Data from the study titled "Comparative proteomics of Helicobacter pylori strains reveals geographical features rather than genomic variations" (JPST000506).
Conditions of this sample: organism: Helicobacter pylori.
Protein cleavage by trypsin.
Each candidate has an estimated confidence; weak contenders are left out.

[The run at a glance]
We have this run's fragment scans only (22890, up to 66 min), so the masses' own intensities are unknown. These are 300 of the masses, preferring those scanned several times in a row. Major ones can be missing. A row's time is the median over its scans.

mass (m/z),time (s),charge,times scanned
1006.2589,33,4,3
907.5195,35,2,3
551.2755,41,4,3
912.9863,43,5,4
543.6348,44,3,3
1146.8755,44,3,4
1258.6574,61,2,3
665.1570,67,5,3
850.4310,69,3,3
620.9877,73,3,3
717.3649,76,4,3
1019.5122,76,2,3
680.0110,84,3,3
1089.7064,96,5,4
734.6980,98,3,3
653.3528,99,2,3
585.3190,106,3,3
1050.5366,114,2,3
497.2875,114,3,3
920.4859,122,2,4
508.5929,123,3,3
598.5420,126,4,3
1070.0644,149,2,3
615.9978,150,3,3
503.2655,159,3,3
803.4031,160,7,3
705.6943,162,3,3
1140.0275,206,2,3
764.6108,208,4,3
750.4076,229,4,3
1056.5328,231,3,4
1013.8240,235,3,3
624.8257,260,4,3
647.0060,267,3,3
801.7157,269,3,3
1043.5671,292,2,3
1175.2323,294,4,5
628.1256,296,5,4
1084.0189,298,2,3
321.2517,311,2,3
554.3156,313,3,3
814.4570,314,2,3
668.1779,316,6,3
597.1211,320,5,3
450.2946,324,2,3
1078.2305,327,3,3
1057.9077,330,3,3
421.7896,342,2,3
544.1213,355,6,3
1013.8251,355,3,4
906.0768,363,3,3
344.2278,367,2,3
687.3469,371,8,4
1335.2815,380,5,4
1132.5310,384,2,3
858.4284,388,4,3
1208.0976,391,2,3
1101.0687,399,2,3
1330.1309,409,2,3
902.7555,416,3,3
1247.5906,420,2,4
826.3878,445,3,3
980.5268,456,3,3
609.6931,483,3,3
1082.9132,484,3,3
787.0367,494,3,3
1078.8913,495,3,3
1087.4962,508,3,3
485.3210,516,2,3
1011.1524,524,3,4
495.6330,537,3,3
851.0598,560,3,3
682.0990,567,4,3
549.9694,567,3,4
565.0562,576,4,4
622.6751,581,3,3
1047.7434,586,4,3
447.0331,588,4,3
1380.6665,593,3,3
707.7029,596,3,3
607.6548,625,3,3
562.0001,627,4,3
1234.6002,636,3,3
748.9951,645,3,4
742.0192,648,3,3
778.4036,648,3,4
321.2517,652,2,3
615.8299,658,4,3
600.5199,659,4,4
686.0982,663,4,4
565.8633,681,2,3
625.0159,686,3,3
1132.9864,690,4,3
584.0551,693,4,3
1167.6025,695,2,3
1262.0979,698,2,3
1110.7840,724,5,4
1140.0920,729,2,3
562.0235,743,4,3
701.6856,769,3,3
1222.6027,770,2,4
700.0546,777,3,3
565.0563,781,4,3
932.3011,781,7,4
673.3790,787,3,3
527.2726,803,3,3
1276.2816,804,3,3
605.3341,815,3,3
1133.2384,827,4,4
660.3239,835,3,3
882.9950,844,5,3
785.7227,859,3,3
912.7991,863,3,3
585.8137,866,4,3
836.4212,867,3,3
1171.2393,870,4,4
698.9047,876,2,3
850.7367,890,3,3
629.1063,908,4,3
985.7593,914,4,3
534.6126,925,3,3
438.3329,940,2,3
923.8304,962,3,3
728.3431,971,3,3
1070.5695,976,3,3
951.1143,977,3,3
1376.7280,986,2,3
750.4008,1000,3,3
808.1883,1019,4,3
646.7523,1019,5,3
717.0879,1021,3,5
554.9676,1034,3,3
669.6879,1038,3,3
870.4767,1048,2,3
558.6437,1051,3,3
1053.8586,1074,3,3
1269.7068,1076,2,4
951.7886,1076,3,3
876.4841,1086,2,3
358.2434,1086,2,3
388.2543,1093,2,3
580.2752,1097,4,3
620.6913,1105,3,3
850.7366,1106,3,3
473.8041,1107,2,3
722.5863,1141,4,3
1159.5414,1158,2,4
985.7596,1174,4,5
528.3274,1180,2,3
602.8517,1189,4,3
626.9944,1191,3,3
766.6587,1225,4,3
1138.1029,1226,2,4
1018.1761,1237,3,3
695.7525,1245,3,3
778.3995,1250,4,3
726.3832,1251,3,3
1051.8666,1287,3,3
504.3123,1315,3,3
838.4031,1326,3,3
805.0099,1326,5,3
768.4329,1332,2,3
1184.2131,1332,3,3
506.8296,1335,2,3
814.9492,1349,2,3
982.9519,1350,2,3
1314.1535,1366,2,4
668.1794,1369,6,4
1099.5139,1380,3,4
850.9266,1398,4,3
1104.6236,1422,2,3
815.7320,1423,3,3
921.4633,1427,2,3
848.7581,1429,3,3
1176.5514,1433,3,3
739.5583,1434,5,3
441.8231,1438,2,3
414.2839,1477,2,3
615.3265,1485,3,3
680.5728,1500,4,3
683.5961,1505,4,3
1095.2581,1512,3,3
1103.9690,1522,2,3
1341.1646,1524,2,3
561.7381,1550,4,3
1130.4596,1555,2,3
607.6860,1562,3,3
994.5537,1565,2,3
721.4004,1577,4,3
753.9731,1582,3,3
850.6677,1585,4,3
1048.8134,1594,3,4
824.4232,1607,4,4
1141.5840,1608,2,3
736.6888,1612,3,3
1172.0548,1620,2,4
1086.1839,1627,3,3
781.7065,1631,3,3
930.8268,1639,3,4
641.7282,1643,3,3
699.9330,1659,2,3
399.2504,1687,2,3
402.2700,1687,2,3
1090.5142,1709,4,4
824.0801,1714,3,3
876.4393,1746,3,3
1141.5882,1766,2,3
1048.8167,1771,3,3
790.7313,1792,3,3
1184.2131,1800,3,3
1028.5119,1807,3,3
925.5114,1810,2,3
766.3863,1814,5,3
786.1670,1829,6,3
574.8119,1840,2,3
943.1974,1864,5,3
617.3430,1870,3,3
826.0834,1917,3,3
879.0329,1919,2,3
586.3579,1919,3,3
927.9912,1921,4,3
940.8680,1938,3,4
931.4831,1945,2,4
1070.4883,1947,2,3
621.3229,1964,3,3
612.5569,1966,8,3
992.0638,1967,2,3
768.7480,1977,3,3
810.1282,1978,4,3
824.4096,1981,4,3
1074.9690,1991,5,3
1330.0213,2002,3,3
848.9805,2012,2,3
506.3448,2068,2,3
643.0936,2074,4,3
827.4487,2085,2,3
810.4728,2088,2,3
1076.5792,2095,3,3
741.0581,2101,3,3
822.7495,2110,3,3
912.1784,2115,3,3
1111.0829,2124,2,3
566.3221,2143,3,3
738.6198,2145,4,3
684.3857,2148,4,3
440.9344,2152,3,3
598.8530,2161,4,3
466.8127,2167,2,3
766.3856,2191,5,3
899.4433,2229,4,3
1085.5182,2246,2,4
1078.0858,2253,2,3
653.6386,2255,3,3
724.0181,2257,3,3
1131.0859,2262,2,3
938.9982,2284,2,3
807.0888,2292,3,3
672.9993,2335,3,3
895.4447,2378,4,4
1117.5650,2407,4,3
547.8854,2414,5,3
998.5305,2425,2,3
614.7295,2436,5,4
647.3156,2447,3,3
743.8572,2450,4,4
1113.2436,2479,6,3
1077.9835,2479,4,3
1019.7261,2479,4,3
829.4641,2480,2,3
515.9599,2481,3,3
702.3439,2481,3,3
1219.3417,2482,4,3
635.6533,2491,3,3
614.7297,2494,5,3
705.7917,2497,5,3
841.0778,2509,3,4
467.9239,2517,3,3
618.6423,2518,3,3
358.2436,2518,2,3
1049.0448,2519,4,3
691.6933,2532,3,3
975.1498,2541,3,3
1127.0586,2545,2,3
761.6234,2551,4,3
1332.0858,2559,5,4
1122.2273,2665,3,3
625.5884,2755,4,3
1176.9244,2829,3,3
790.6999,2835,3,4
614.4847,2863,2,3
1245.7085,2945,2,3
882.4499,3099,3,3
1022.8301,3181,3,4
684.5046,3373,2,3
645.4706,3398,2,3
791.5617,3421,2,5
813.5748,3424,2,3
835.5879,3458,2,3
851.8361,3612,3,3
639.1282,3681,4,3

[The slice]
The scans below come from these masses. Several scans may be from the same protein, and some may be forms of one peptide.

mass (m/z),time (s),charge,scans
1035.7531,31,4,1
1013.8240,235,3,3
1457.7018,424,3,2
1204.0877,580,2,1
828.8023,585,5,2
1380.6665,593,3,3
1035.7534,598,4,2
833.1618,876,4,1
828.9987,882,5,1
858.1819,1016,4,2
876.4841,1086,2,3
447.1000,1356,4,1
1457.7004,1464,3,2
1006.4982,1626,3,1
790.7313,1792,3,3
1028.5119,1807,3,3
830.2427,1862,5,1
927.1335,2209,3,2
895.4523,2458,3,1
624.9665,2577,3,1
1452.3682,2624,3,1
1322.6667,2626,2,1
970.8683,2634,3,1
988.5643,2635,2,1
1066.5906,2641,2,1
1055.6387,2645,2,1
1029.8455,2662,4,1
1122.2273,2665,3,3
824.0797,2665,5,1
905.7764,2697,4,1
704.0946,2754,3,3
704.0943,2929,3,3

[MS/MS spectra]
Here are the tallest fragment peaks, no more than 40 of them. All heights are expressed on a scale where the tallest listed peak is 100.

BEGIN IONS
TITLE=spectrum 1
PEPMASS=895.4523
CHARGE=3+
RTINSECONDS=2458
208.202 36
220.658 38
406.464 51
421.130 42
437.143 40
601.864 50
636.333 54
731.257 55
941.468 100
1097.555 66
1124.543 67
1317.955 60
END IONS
Plausible peptides:
- LPDYVIAC(cam)VGGGSNAIGVFSAFLNDK, weak
Annotation: 636.333 -> y5; 941.468 -> y8; 1097.555 -> y10

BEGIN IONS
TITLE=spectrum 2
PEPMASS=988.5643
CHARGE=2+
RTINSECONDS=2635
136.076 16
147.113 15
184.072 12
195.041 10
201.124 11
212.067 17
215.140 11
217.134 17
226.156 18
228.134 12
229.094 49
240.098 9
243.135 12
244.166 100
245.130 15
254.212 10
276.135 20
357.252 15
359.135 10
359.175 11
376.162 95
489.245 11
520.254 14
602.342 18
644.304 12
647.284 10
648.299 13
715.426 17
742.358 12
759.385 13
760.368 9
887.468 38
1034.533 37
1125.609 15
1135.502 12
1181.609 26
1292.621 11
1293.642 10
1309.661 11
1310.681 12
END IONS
Plausible peptides: none found

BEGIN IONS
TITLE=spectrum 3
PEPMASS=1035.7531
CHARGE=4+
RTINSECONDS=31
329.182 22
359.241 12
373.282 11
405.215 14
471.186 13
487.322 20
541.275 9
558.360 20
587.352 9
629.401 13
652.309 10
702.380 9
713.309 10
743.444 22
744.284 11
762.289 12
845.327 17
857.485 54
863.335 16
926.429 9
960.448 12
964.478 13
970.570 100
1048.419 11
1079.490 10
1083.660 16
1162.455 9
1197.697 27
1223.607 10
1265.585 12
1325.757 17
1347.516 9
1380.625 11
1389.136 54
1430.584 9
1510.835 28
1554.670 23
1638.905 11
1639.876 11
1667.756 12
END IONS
Plausible peptides:
- N(deam)GASGTSDATGQNGQTYSQSAIQYLQGQQNILNNAANLLK, strong
Annotation: 373.282 -> y3; 487.322 -> y4; 558.360 -> y5; 629.401 -> y6; 743.444 -> y7; 857.485 -> y8; 970.570 -> y9; 1083.660 -> y10; 1197.697 -> y11; 1325.757 -> y12; 1510.835 -> y14; 1638.905 -> y15; 762.289 -> b9; 863.335 -> b10; 1048.419 -> b12; 1162.455 -> b13; 471.186 -> b6-H2O; 744.284 -> b9-H2O; 845.327 -> b10-H2O; 1430.584 -> b16-H2O; 405.215 -> int. IQY

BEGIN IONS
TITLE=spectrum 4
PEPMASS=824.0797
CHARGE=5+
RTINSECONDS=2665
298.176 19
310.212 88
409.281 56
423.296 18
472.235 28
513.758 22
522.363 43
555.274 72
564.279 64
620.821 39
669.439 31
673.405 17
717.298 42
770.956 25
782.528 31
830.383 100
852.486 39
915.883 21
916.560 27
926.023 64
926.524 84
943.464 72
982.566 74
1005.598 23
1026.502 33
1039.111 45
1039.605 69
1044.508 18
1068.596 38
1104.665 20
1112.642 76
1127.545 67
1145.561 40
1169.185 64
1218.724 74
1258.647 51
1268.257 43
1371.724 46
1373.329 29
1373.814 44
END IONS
Plausible peptides:
- (ac)-MGQTKEIITTLLPLVVLFLIFYFLIVRPQRQQQK, weak
- MGQTK(ac)EIITTLLPLVVLFLIFYFLIVRPQRQQQK, very weak
- M(ox)GQIRDILTTLLPLVVLFLIFYFLIVRPQRQQQK, very weak
Annotation under the best match: 1068.596 -> y8; 770.956 -> y12++; 852.486 -> y13++; 926.023 -> y14++; 982.566 -> y15++; 1039.111 -> y16++; 1112.642 -> y17++; 1169.185 -> y18++; 1218.724 -> y19++; 1268.257 -> y20++; 1373.329 -> y22++; 915.883 -> y22+++; 1258.647 -> b11; 513.758 -> b9-H2O++; 310.212 -> int. PLV; 409.281 -> int. PLVV; 423.296 -> int. LPLV; 522.363 -> int. PLVVL; 669.439 -> int. PLVVLF; 926.524 -> y14++ M+1; 1039.605 -> y16++ M+1

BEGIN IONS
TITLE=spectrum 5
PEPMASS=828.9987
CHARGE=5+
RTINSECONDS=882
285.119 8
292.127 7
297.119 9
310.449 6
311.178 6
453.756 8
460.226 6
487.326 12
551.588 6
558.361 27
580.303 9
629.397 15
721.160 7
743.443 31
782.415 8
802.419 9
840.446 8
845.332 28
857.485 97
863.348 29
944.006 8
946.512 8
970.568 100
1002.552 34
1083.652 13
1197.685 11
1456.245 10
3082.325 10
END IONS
Plausible peptides:
- N(deam)GASGTSDATGQNGQTYSQSAIQYLQGQQNILNNAANLLK isolated at M+1, weak
Annotation: 487.326 -> y4; 558.361 -> y5; 629.397 -> y6; 743.443 -> y7; 857.485 -> y8; 970.568 -> y9; 1083.652 -> y10; 1197.685 -> y11; 863.348 -> b10; 845.332 -> b10-H2O; 292.127 -> int. QY

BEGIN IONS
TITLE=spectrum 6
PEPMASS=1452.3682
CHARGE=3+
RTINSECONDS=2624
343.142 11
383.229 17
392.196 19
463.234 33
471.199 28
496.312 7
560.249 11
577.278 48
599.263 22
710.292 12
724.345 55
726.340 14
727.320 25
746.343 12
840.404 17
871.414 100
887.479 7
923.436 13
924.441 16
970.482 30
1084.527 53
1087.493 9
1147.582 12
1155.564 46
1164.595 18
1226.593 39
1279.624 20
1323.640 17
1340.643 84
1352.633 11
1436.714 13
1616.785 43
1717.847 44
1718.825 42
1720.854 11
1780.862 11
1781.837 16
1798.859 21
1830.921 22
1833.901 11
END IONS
Plausible peptides:
- VLSTIGSQTNYGTNTNFPNMQQQLTYLNAANVFFNAMNK, strong
Annotation: 392.196 -> y3; 463.234 -> y4; 577.278 -> y5; 724.345 -> y6; 871.414 -> y7; 970.482 -> y8; 1084.527 -> y9; 1155.564 -> y10; 1226.593 -> y11; 1340.643 -> y12; 1616.785 -> y14; 1717.847 -> y15; 1830.921 -> y16; 1352.633 -> y36+++; 887.479 -> b9; 1164.595 -> b11; 1436.714 -> b14; 1798.859 -> b17; 560.249 -> y5-NH3; 383.229 -> b4-H2O; 496.312 -> b5-H2O; 1780.862 -> b17-H2O; 1781.837 -> b17-NH3; 343.142 -> int. PNM; 471.199 -> int. PNMQ; 599.263 -> int. PNMQQ; 727.320 -> int. PNMQQQ

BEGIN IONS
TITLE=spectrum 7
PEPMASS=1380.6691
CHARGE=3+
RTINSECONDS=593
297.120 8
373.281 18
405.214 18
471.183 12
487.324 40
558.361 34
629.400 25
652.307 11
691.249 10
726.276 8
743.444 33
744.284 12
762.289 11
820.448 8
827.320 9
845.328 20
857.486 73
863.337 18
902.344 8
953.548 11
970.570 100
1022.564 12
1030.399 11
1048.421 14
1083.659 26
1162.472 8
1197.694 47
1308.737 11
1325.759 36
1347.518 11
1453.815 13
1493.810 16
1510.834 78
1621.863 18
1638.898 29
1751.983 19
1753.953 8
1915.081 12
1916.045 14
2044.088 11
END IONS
Same neutral mass as scan 3, at another charge, but 9 min later. Shared peaks include scan 3's y7, y8, y9, y10, y11, y12, y14 and y15.
Plausible peptides:
- N(deam)GASGTSDATGQNGQTYSQSAIQYLQGQQNILNNAANLLK, strong
Annotation: 373.281 -> y3; 487.324 -> y4; 558.361 -> y5; 629.400 -> y6; 743.444 -> y7; 857.486 -> y8; 970.570 -> y9; 1083.659 -> y10; 1197.694 -> y11; 1325.759 -> y12; 1453.815 -> y13; 1510.834 -> y14; 1638.898 -> y15; 1751.983 -> y16; 691.249 -> b8; 762.289 -> b9; 863.337 -> b10; 1048.421 -> b12; 1162.472 -> b13; 953.548 -> y9-NH3; 1308.737 -> y12-NH3; 1493.810 -> y14-NH3; 1621.863 -> y15-NH3; 471.183 -> b6-H2O; 744.284 -> b9-H2O; 845.328 -> b10-H2O; 902.344 -> b11-H2O; 1030.399 -> b12-H2O; 405.214 -> int. IQY

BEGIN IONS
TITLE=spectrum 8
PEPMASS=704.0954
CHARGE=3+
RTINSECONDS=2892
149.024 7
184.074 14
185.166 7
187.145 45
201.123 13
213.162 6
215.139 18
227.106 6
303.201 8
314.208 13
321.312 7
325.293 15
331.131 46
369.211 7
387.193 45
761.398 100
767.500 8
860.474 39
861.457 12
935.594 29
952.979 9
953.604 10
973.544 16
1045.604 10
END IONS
Plausible peptides:
- TLVVQIISVLAIVGGC(cam)ALGVK, strong
Annotation: 303.201 -> y3; 761.398 -> y8; 860.474 -> y9; 973.544 -> y10; 215.139 -> b2; 314.208 -> b3; 767.500 -> b7; 953.604 -> b9; 935.594 -> b9-H2O; 187.145 -> a2; 201.123 -> int. IS

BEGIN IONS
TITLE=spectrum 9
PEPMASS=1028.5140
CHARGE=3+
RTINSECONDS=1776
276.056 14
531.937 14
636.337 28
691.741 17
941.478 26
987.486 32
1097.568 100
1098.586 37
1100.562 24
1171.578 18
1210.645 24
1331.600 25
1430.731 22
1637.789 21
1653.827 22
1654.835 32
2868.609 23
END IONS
Plausible peptides:
- ENRLPDYVIAC(cam)VGGGSNAIGVFSAFLNDK, strong
Annotation: 636.337 -> y5; 941.478 -> y8; 1097.568 -> y10; 1210.645 -> y11; 1653.827 -> y17; 987.486 -> b8; 1100.562 -> b9; 1430.731 -> b12; 1171.578 -> y23-NH3++; 1654.835 -> y17 M+1

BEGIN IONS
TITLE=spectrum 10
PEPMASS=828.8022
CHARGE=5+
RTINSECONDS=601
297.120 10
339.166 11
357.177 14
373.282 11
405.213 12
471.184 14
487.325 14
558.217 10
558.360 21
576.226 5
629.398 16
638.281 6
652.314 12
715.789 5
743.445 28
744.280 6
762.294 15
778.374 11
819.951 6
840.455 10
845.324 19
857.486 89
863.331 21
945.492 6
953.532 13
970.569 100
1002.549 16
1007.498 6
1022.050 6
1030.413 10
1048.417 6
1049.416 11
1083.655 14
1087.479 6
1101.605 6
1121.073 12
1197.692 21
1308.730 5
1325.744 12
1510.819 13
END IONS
The same neutral mass as scan 3, at another charge, but 9 min later. The peaks in common include that scan's y6, y7, y8, y9, y10, y11, y12 and y14.
Plausible peptides:
- N(deam)GASGTSDATGQNGQTYSQSAIQYLQGQQNILNNAANLLK, strong
Annotation: 373.282 -> y3; 487.325 -> y4; 558.360 -> y5; 629.398 -> y6; 743.445 -> y7; 857.486 -> y8; 970.569 -> y9; 1083.655 -> y10; 1197.692 -> y11; 1325.744 -> y12; 1510.819 -> y14; 819.951 -> y15++; 1022.050 -> y18++; 576.226 -> b7; 762.294 -> b9; 863.331 -> b10; 1048.417 -> b12; 840.455 -> y8-NH3; 953.532 -> y9-NH3; 1308.730 -> y12-NH3; 471.184 -> b6-H2O; 558.217 -> b7-H2O; 744.280 -> b9-H2O; 845.324 -> b10-H2O; 1030.413 -> b12-H2O; 405.213 -> int. IQY

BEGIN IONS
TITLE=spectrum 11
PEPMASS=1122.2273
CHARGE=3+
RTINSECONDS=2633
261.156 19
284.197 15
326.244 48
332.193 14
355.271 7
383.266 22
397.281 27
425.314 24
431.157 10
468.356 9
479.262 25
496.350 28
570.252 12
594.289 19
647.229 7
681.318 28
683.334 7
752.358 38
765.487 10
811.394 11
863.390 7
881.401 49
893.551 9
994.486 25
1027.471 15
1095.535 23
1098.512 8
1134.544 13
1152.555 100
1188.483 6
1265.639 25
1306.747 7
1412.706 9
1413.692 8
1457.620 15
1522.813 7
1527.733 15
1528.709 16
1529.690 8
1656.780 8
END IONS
Plausible peptides:
- VILVAPTAGAGDLQTDWEDFLGTLEASDFANK, very strong
Annotation: 261.156 -> y2; 332.193 -> y3; 479.262 -> y4; 594.289 -> y5; 681.318 -> y6; 752.358 -> y7; 881.401 -> y8; 994.486 -> y9; 1095.535 -> y10; 1152.555 -> y11; 1265.639 -> y12; 1412.706 -> y13; 1527.733 -> y14; 1656.780 -> y15; 326.244 -> b3; 425.314 -> b4; 496.350 -> b5; 765.487 -> b8; 893.551 -> b10; 1306.747 -> b14; 1522.813 -> b16; 863.390 -> y8-H2O; 1134.544 -> y11-H2O; 468.356 -> a5; 284.197 -> int. LVA; 397.281 -> int. ILVA; 431.157 -> int. DWE

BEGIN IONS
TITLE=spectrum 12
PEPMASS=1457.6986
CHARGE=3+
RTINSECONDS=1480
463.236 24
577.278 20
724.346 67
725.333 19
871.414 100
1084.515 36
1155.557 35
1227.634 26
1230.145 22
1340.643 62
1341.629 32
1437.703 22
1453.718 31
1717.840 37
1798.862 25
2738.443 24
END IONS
Against scan 6, this peptide measures about 15.99 Da heavier. Recurring here: scan 6's b17, y4, y5, y6, y7, y10, y12 and y15.
Plausible peptides:
- VLSTIGSQTNYGTNTNFPNM(ox)QQQLTYLNAANVFFNAMNK, strong
Annotation: 463.236 -> y4; 577.278 -> y5; 724.346 -> y6; 871.414 -> y7; 1155.557 -> y10; 1340.643 -> y12; 1453.718 -> y13; 1717.840 -> y15; 1798.862 -> b17

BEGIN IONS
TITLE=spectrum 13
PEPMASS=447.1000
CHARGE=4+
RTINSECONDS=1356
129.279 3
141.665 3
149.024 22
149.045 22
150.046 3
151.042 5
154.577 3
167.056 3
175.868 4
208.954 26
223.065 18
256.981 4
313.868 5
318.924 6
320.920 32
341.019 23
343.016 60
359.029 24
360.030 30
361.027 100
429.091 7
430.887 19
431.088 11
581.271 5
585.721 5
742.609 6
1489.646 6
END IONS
Plausible peptides: not identified

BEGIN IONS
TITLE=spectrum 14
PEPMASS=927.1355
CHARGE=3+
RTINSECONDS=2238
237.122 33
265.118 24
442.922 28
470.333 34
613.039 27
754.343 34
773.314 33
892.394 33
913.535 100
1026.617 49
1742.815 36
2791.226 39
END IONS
Plausible peptides:
- TYLYAMDLLDYNNYLSIENPIIK, weak
Annotation: 470.333 -> y4; 913.535 -> y8; 1026.617 -> y9; 265.118 -> b2; 237.122 -> a2

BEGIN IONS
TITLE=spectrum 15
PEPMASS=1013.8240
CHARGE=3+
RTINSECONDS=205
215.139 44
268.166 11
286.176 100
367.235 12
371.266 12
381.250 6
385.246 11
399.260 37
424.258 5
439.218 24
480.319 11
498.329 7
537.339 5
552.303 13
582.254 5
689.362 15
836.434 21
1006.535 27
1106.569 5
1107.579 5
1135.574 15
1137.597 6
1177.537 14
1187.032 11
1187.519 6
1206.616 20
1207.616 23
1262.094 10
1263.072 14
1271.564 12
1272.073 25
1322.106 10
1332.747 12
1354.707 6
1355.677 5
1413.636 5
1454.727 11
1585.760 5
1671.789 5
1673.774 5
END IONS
Plausible peptides:
- TIALVGLGDQDTYSETFAEGIFHIYEK and a sodium ion in place of a proton (+21.982 Da), position not fixed by the fragments, weak
Annotation: 439.218 -> y3; 552.303 -> y4; 689.362 -> y5; 836.434 -> y6; 1006.535 -> y8; 1135.574 -> y9; 1454.727 -> y12; 1271.564 -> y22++; 215.139 -> b2; 286.176 -> b3; 399.260 -> b4; 498.329 -> b5; 1263.072 -> y22-NH3++; 268.166 -> b3-H2O; 381.250 -> b4-H2O; 480.319 -> b5-H2O; 537.339 -> b6-H2O; 371.266 -> a4; 1272.073 -> y22++ M+1

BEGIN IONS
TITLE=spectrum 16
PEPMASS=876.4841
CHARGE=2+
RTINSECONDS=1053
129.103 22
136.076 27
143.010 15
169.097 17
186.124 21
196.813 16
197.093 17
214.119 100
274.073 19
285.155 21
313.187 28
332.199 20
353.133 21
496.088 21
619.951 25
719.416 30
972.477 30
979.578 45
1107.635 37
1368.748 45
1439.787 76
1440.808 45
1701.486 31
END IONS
Plausible peptides:
- VNVANFQFLFNLGLR, strong
Annotation: 719.416 -> y6; 979.578 -> y8; 1107.635 -> y9; 1368.748 -> y11; 1439.787 -> y12; 214.119 -> b2; 313.187 -> b3; 197.093 -> b2-NH3; 186.124 -> a2; 285.155 -> int. NVA

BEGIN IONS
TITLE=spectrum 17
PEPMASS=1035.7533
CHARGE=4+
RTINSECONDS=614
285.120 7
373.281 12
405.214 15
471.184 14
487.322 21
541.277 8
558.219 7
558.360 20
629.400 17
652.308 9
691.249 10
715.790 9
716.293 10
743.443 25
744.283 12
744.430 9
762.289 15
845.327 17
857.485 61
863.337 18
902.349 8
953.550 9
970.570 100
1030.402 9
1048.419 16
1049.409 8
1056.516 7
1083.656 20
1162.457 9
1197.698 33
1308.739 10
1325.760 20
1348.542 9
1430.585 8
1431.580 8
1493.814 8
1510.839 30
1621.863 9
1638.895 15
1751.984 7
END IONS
The same precursor as scan 3, but 10 min later. Recurring here: scan 3's y7, y8, y9, y10, y11, y12, y14 and y15.
Plausible peptides:
- N(deam)GASGTSDATGQNGQTYSQSAIQYLQGQQNILNNAANLLK, strong
Annotation: 373.281 -> y3; 487.322 -> y4; 558.360 -> y5; 629.400 -> y6; 743.443 -> y7; 857.485 -> y8; 970.570 -> y9; 1083.656 -> y10; 1197.698 -> y11; 1325.760 -> y12; 1510.839 -> y14; 1638.895 -> y15; 1751.984 -> y16; 691.249 -> b8; 762.289 -> b9; 863.337 -> b10; 1048.419 -> b12; 1162.457 -> b13; 953.550 -> y9-NH3; 1308.739 -> y12-NH3; 1493.814 -> y14-NH3; 1621.863 -> y15-NH3; 471.184 -> b6-H2O; 558.219 -> b7-H2O; 744.283 -> b9-H2O; 845.327 -> b10-H2O; 902.349 -> b11-H2O; 1030.402 -> b12-H2O; 1430.585 -> b16-H2O; 1431.580 -> b16-NH3; 405.214 -> int. IQY

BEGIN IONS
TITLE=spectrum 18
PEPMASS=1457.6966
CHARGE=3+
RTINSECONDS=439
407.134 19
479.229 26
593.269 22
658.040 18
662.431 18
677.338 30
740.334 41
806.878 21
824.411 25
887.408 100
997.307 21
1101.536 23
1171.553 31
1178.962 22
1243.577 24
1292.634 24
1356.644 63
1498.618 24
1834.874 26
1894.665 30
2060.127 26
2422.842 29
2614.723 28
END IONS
Compared with scan 6, this peptide measures about 15.99 Da heavier. Moved by the same mass: scan 6's y4 to 479.229, y5 to 593.269, y6 to 740.334, y7 to 887.408, y10 to 1171.553.
Plausible peptides:
- VLSTIGSQTNYGTNTNFPNMQQQLTYLNAANVFFNAM(ox)NK, weak
Annotation: 479.229 -> y4; 593.269 -> y5; 740.334 -> y6; 887.408 -> y7; 1171.553 -> y10; 1356.644 -> y12; 1292.634 -> y12-CH4SO

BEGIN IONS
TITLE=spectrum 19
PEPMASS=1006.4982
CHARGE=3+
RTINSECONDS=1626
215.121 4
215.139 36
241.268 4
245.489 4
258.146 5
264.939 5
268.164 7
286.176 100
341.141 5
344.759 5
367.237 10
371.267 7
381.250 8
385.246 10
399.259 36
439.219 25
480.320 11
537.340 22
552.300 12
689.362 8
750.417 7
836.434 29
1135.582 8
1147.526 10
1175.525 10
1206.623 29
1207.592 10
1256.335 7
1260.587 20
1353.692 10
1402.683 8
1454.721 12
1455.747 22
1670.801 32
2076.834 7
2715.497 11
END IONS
Plausible peptides:
- TIALVGLGDQDTYSETFAEGIFHIYEK, very strong
Annotation: 439.219 -> y3; 552.300 -> y4; 689.362 -> y5; 836.434 -> y6; 1135.582 -> y9; 1206.623 -> y10; 1353.692 -> y11; 1454.721 -> y12; 1670.801 -> y14; 1175.525 -> y20++; 1260.587 -> y22++; 215.139 -> b2; 286.176 -> b3; 399.259 -> b4; 258.146 -> y2-H2O; 268.164 -> b3-H2O; 381.250 -> b4-H2O; 480.320 -> b5-H2O; 537.340 -> b6-H2O; 371.267 -> a4

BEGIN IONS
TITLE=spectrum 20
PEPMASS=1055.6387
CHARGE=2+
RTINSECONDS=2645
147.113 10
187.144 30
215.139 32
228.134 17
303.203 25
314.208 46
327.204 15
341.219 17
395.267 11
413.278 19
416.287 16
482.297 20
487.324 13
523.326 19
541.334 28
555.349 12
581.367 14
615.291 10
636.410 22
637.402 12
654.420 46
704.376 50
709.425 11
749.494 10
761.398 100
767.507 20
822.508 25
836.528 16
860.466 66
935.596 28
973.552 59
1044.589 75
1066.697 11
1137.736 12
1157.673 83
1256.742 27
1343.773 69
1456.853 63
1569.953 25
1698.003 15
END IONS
The same neutral mass as scan 8, in a different charge state, but 4 min earlier. The peaks in common include scan 8's b2, b3, b7, y3, y8, y9 and y10.
Plausible peptides:
- TLVVQIISVLAIVGGC(cam)ALGVK, very strong
Annotation: 147.113 -> y1; 303.203 -> y3; 416.287 -> y4; 487.324 -> y5; 704.376 -> y7; 761.398 -> y8; 860.466 -> y9; 973.552 -> y10; 1044.589 -> y11; 1157.673 -> y12; 1256.742 -> y13; 1343.773 -> y14; 1456.853 -> y15; 1569.953 -> y16; 1698.003 -> y17; 215.139 -> b2; 314.208 -> b3; 413.278 -> b4; 541.334 -> b5; 654.420 -> b6; 767.507 -> b7; 1066.697 -> b10; 1137.736 -> b11; 395.267 -> b4-H2O; 523.326 -> b5-H2O; 636.410 -> b6-H2O; 749.494 -> b7-H2O; 836.528 -> b8-H2O; 935.596 -> b9-H2O; 187.144 -> a2; 228.134 -> int. VQ; 327.204 -> int. VVQ; 341.219 -> int. VQI

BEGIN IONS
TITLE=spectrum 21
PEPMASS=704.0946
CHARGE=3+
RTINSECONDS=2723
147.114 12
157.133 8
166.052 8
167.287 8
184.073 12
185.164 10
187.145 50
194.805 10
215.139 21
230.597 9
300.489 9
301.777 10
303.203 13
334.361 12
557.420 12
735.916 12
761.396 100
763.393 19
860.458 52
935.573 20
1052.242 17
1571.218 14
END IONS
Same neutral mass as scan 20, in a different charge state. Shared peaks include that scan's b2, y1, y3, y8 and y9.
Plausible peptides:
- TLVVQIISVLAIVGGC(cam)ALGVK, strong
Annotation: 147.114 -> y1; 303.203 -> y3; 761.396 -> y8; 860.458 -> y9; 215.139 -> b2; 187.145 -> a2

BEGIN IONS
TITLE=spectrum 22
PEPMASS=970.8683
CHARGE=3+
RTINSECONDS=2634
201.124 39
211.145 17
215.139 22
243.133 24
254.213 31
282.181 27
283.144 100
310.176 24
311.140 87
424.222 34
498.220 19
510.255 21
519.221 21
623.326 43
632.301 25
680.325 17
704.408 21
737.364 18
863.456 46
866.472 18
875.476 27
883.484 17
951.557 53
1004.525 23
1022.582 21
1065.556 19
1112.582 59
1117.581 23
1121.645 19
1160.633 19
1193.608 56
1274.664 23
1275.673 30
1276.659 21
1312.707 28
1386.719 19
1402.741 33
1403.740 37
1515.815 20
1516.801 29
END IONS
Plausible peptides:
- RGQATVFAYAQPIAMLAVAGGIIYLSTK, weak
Annotation: 951.557 -> y9; 1022.582 -> y10; 1121.645 -> y11; 1065.556 -> b10; 1193.608 -> b11; 1403.740 -> b13; 1386.719 -> b13-NH3

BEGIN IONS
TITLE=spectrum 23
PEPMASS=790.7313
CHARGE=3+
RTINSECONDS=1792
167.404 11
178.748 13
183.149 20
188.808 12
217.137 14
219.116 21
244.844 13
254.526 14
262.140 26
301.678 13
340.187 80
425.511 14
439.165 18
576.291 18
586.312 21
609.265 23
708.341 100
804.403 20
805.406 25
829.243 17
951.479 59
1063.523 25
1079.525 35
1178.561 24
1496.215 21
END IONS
Plausible peptides:
- M(ox)YQGIVPIEMLQFDISNLKD, very strong
Annotation: 262.140 -> y2; 576.291 -> y5; 804.403 -> y7; 951.479 -> y8; 1079.525 -> y9; 439.165 -> b3; 609.265 -> b5; 708.341 -> b6; 805.406 -> b7; 1178.561 -> b10; 340.187 -> int. PIE

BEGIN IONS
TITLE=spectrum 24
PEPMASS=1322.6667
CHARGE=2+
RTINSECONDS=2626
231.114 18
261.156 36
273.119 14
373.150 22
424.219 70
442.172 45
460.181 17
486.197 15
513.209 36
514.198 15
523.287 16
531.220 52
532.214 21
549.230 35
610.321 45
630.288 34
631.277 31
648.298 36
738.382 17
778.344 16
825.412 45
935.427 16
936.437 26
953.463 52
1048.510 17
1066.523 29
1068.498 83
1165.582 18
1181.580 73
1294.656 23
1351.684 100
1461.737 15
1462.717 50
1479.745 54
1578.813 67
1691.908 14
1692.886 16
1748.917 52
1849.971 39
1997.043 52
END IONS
Plausible peptides:
- EFNSAVFTGLVQGIIDQSQSVYNK, very strong
Annotation: 261.156 -> y2; 424.219 -> y3; 523.287 -> y4; 610.321 -> y5; 738.382 -> y6; 825.412 -> y7; 953.463 -> y8; 1068.498 -> y9; 1181.580 -> y10; 1294.656 -> y11; 1351.684 -> y12; 1479.745 -> y13; 1578.813 -> y14; 1691.908 -> y15; 1748.917 -> y16; 1849.971 -> y17; 1997.043 -> y18; 549.230 -> b5; 648.298 -> b6; 1066.523 -> b10; 1165.582 -> b11; 936.437 -> y8-NH3; 1461.737 -> y13-H2O; 1462.717 -> y13-NH3; 373.150 -> b3-H2O; 460.181 -> b4-H2O; 531.220 -> b5-H2O; 630.288 -> b6-H2O; 631.277 -> b6-NH3; 778.344 -> b7-NH3; 935.427 -> b9-H2O; 1048.510 -> b10-H2O; 273.119 -> int. NSA

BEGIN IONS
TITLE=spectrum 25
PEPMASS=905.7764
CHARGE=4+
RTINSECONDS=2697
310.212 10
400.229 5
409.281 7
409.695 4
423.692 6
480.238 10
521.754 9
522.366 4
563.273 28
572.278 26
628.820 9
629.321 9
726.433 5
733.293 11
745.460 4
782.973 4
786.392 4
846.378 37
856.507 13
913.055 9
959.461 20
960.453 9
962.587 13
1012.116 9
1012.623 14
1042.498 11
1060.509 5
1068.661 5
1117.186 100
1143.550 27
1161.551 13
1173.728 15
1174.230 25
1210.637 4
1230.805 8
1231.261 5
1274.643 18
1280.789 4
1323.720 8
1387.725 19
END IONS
Plausible peptides:
- (ac)-M(ox)GQTKEIITTLLPLVVLFLIFYFLIVRPQR, moderate
- M(ox)GQTK(ac)EIITTLLPLVVLFLIFYFLIVRPQR, very weak
Annotation under the best match: 400.229 -> y3; 726.433 -> y11++; 782.973 -> y12++; 856.507 -> y13++; 913.055 -> y14++; 962.587 -> y15++; 1012.116 -> y16++; 1068.661 -> y17++; 1117.186 -> y18++; 1173.728 -> y19++; 1280.789 -> y21++; 480.238 -> b8++; 1274.643 -> b11; 1387.725 -> b12; 1143.550 -> b10-H2O; 628.820 -> b11-H2O++; 629.321 -> b11-NH3++; 310.212 -> int. PLV; 409.281 -> int. PLVV; 522.366 -> int. PLVVL; 1012.623 -> y16++ M+1; 1174.230 -> y19++ M+1

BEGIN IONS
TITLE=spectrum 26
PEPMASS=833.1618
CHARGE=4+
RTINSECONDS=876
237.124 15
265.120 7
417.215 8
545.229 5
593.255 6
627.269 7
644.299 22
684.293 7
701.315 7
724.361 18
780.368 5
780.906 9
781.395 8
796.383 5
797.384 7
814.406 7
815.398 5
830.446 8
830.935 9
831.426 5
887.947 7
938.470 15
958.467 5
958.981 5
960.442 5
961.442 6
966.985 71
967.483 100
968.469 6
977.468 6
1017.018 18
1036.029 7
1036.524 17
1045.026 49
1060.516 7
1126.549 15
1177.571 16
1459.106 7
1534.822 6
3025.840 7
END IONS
Plausible peptides:
- STQNNVGLYTYGVGTDVLYNIFSRSYQNR, very strong
Annotation: 417.215 -> y3; 724.361 -> y11++; 780.906 -> y12++; 830.446 -> y13++; 887.947 -> y14++; 938.470 -> y15++; 966.985 -> y16++; 1045.026 -> y18++; 1126.549 -> y19++; 545.229 -> b5; 644.299 -> b6; 701.315 -> b7; 814.406 -> b8; 977.468 -> b9; 958.467 -> y16-NH3++; 1036.029 -> y18-H2O++; 1036.524 -> y18-NH3++; 627.269 -> b6-NH3; 684.293 -> b7-NH3; 796.383 -> b8-H2O; 797.384 -> b8-NH3; 960.442 -> b9-NH3; 1060.516 -> b10-H2O; 237.124 -> int. YT-CO; 265.120 -> int. YT; 967.483 -> y16++ M+1

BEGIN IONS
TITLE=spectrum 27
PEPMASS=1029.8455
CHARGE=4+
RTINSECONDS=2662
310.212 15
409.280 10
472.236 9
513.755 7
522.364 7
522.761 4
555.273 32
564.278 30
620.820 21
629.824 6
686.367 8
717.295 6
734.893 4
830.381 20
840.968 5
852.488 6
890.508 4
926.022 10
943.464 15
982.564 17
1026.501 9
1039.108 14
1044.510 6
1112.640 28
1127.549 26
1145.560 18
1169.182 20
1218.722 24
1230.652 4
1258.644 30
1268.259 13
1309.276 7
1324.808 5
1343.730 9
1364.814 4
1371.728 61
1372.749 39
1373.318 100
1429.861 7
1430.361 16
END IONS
Plausible peptides:
- (ac)-MGQTKEIITTLLPLVVLFLIFYFLIVRPQRQQQK, moderate
- MGQTK(ac)EIITTLLPLVVLFLIFYFLIVRPQRQQQK, very weak
Annotation under the best match: 852.488 -> y13++; 926.022 -> y14++; 982.564 -> y15++; 1039.108 -> y16++; 1112.640 -> y17++; 1169.182 -> y18++; 1218.722 -> y19++; 1268.259 -> y20++; 1373.318 -> y22++; 1429.861 -> y23++; 1364.814 -> y22-NH3++; 310.212 -> int. PLV; 409.280 -> int. PLVV; 522.364 -> int. PLVVL; 1430.361 -> y23++ M+1

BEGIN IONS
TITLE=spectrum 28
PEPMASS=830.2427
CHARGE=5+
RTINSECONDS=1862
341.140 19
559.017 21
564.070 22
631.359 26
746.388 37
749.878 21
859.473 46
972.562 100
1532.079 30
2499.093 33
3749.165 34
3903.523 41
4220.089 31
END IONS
Plausible peptides:
- HASSLIVHQDLFISHYQLLESLVQGSDGVILDEELLK isolated at M+1, weak
- HASSLIVHEDLFISHYQLLESLVQGSDGVILDEELLK, very weak
Annotation under the best match: 631.359 -> y5; 746.388 -> y6; 859.473 -> y7; 972.562 -> y8; 749.878 -> y14-NH3++

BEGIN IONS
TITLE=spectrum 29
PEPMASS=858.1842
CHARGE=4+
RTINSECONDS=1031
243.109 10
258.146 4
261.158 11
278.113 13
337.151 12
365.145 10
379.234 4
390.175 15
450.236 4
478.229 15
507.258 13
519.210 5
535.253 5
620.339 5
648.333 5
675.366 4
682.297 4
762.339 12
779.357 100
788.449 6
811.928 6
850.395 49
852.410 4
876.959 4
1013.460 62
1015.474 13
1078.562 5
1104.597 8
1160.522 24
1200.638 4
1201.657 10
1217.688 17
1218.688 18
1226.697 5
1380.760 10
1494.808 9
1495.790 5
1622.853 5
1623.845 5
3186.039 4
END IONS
Plausible peptides:
- GISGGYLPLSVLLTHNEIYNQFYAPYEENK, moderate
- GISGGYLPLSALLTHNEIYNRFYAPYEENK, very weak
Annotation under the best match: 261.158 -> y2; 682.297 -> y5; 779.357 -> y6; 390.175 -> y6++; 850.395 -> y7; 1013.460 -> y8; 1160.522 -> y9; 258.146 -> b3; 535.253 -> b6; 648.333 -> b7; 762.339 -> y6-NH3; 1200.638 -> b22-NH3++; 507.258 -> a6; 620.339 -> a7; 243.109 -> int. NQ; 278.113 -> int. YN; 365.145 -> int. SGGY; 519.210 -> int. PYEE

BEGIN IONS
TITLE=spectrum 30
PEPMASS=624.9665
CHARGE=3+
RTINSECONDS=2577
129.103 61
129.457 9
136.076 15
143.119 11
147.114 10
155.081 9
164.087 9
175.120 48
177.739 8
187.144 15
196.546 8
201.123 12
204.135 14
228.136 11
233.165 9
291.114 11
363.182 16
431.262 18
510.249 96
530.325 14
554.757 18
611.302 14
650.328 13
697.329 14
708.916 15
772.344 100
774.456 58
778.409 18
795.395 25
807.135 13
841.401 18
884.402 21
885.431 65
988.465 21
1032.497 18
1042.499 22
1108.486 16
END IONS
Plausible peptides:
- VNNTHFQFLFDFGMR, strong
Annotation: 175.120 -> y1; 363.182 -> y3; 510.249 -> y4; 772.344 -> y6; 885.431 -> y7; 1032.497 -> y8; 841.401 -> b7; 988.465 -> b8

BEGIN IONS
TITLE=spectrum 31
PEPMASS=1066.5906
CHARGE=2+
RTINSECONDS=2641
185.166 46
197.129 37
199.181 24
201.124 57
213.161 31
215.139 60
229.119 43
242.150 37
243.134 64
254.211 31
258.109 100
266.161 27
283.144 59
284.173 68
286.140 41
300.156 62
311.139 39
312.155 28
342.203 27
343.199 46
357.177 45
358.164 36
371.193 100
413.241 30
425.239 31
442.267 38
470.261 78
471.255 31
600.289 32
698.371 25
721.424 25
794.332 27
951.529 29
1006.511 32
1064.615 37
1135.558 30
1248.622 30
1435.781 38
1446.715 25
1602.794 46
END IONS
Plausible peptides:
- ALGENLVEELLMVSFVGIAK, weak
- ALGENLVEELLMVSFVGLAK, weak
Annotation under the best match: 721.424 -> y7; 951.529 -> y9; 1064.615 -> y10; 1435.781 -> y13; 242.150 -> b3; 371.193 -> b4; 201.124 -> y2-NH3; 343.199 -> a4

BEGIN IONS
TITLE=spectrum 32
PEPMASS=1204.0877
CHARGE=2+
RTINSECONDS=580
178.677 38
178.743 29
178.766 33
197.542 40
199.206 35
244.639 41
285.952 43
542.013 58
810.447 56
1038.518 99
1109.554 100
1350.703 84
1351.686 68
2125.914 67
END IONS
Plausible peptides:
- SVDM(ox)GFFSGIQLAGETFQSTLR, weak
Annotation: 1038.518 -> y9; 1109.554 -> y10; 1350.703 -> y12

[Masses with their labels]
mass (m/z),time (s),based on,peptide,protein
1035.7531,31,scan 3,N(deam)GASGTSDATGQNGQTYSQSAIQYLQGQQNILNNAANLLK,alpA
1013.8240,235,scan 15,"TIALVGLGDQDTYSETFAEGIFHIYEK and a sodium ion in place of a proton (+21.982 Da), position not fixed by the fragments (only a guess)","a variant or close relative of fldA, if the peptide is right"
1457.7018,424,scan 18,VLSTIGSQTNYGTNTNFPNMQQQLTYLNAANVFFNAM(ox)NK (uncertain),"alpA, if the peptide is right"
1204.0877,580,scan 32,SVDM(ox)GFFSGIQLAGETFQSTLR (uncertain),"alpA, if the peptide is right"
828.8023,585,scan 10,N(deam)GASGTSDATGQNGQTYSQSAIQYLQGQQNILNNAANLLK,alpA
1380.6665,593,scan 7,N(deam)GASGTSDATGQNGQTYSQSAIQYLQGQQNILNNAANLLK,alpA
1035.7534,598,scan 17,N(deam)GASGTSDATGQNGQTYSQSAIQYLQGQQNILNNAANLLK,alpA
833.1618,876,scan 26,STQNNVGLYTYGVGTDVLYNIFSRSYQNR,alpA
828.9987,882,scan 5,N(deam)GASGTSDATGQNGQTYSQSAIQYLQGQQNILNNAANLLK isolated at M+1 (uncertain),"alpA, if the peptide is right"
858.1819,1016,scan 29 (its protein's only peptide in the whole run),GISGGYLPLSVLLTHNEIYNQFYAPYEENK (uncertain),"bioA, if the peptide is right (rests on one peptide)"
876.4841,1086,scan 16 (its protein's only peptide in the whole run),VNVANFQFLFNLGLR,a variant or close relative of SabA N-terminal extracellular adhesion domain-containing protein (A0AAX0RKH3) (rests on one peptide)
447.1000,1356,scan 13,not assigned,-
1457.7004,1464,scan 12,VLSTIGSQTNYGTNTNFPNM(ox)QQQLTYLNAANVFFNAMNK,alpA
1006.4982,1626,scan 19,TIALVGLGDQDTYSETFAEGIFHIYEK,a variant or close relative of fldA
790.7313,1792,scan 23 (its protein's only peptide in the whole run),M(ox)YQGIVPIEMLQFDISNLKD,Lipoprotein (A0AAX0RI29) (rests on one peptide)
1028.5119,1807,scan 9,ENRLPDYVIAC(cam)VGGGSNAIGVFSAFLNDK,a variant or close relative of trpB
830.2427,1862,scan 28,HASSLIVHQDLFISHYQLLESLVQGSDGVILDEELLK isolated at M+1 (only a guess),-
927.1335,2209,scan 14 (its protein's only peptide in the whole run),TYLYAMDLLDYNNYLSIENPIIK (uncertain),"cag3, if the peptide is right (rests on one peptide)"
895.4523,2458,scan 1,LPDYVIAC(cam)VGGGSNAIGVFSAFLNDK (uncertain),"a variant or close relative of trpB, if the peptide is right"
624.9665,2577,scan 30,VNNTHFQFLFDFGMR,alpA
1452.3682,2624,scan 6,VLSTIGSQTNYGTNTNFPNMQQQLTYLNAANVFFNAMNK,alpA
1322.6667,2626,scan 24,EFNSAVFTGLVQGIIDQSQSVYNK,alpA
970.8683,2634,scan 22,RGQATVFAYAQPIAMLAVAGGIIYLSTK (uncertain),"cagC, if the peptide is right"
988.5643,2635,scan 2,not assigned,-
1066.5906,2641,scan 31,ALGENLVEELLMVSFVGIAK (I or L uncertain),a variant or close relative of ileS
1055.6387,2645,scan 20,TLVVQIISVLAIVGGC(cam)ALGVK,cagC
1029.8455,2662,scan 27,(ac)-MGQTKEIITTLLPLVVLFLIFYFLIVRPQRQQQK (site uncertain),Sec translocon accessory complex subunit YajC (A0A2A6TW24)
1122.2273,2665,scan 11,VILVAPTAGAGDLQTDWEDFLGTLEASDFANK,fldA
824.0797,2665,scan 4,(ac)-MGQTKEIITTLLPLVVLFLIFYFLIVRPQRQQQK (only a guess),"Sec translocon accessory complex subunit YajC (A0A2A6TW24), if the peptide is right"
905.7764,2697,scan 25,(ac)-M(ox)GQTKEIITTLLPLVVLFLIFYFLIVRPQR (site uncertain),Sec translocon accessory complex subunit YajC (A0A2A6TW24)
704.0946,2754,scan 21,TLVVQIISVLAIVGGC(cam)ALGVK,cagC
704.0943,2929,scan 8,TLVVQIISVLAIVGGC(cam)ALGVK,cagC

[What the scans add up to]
- Scans 3, 6, 7, 10, 12, 17, 24, 26 and 30: 5 peptides of Adhesin (alpA, A0PAQ8). These scans cover residues 148-186, 192-231, 252-275, 387-415 and 448-462 of its 517 residues. Scans 5, 18 and 32 may belong here too.
- Scans 11 and 19: 2 peptides of Flavodoxin (fldA, Q9ZK53) or of its close relatives. Scan 15 may belong here too.
- Scans 25 and 27: 2 peptides of Sec translocon accessory complex subunit YajC (BB432_00610, A0A2A6TW24). These scans cover residues 1-34 of its 127 residues. Scan 4 may belong here too.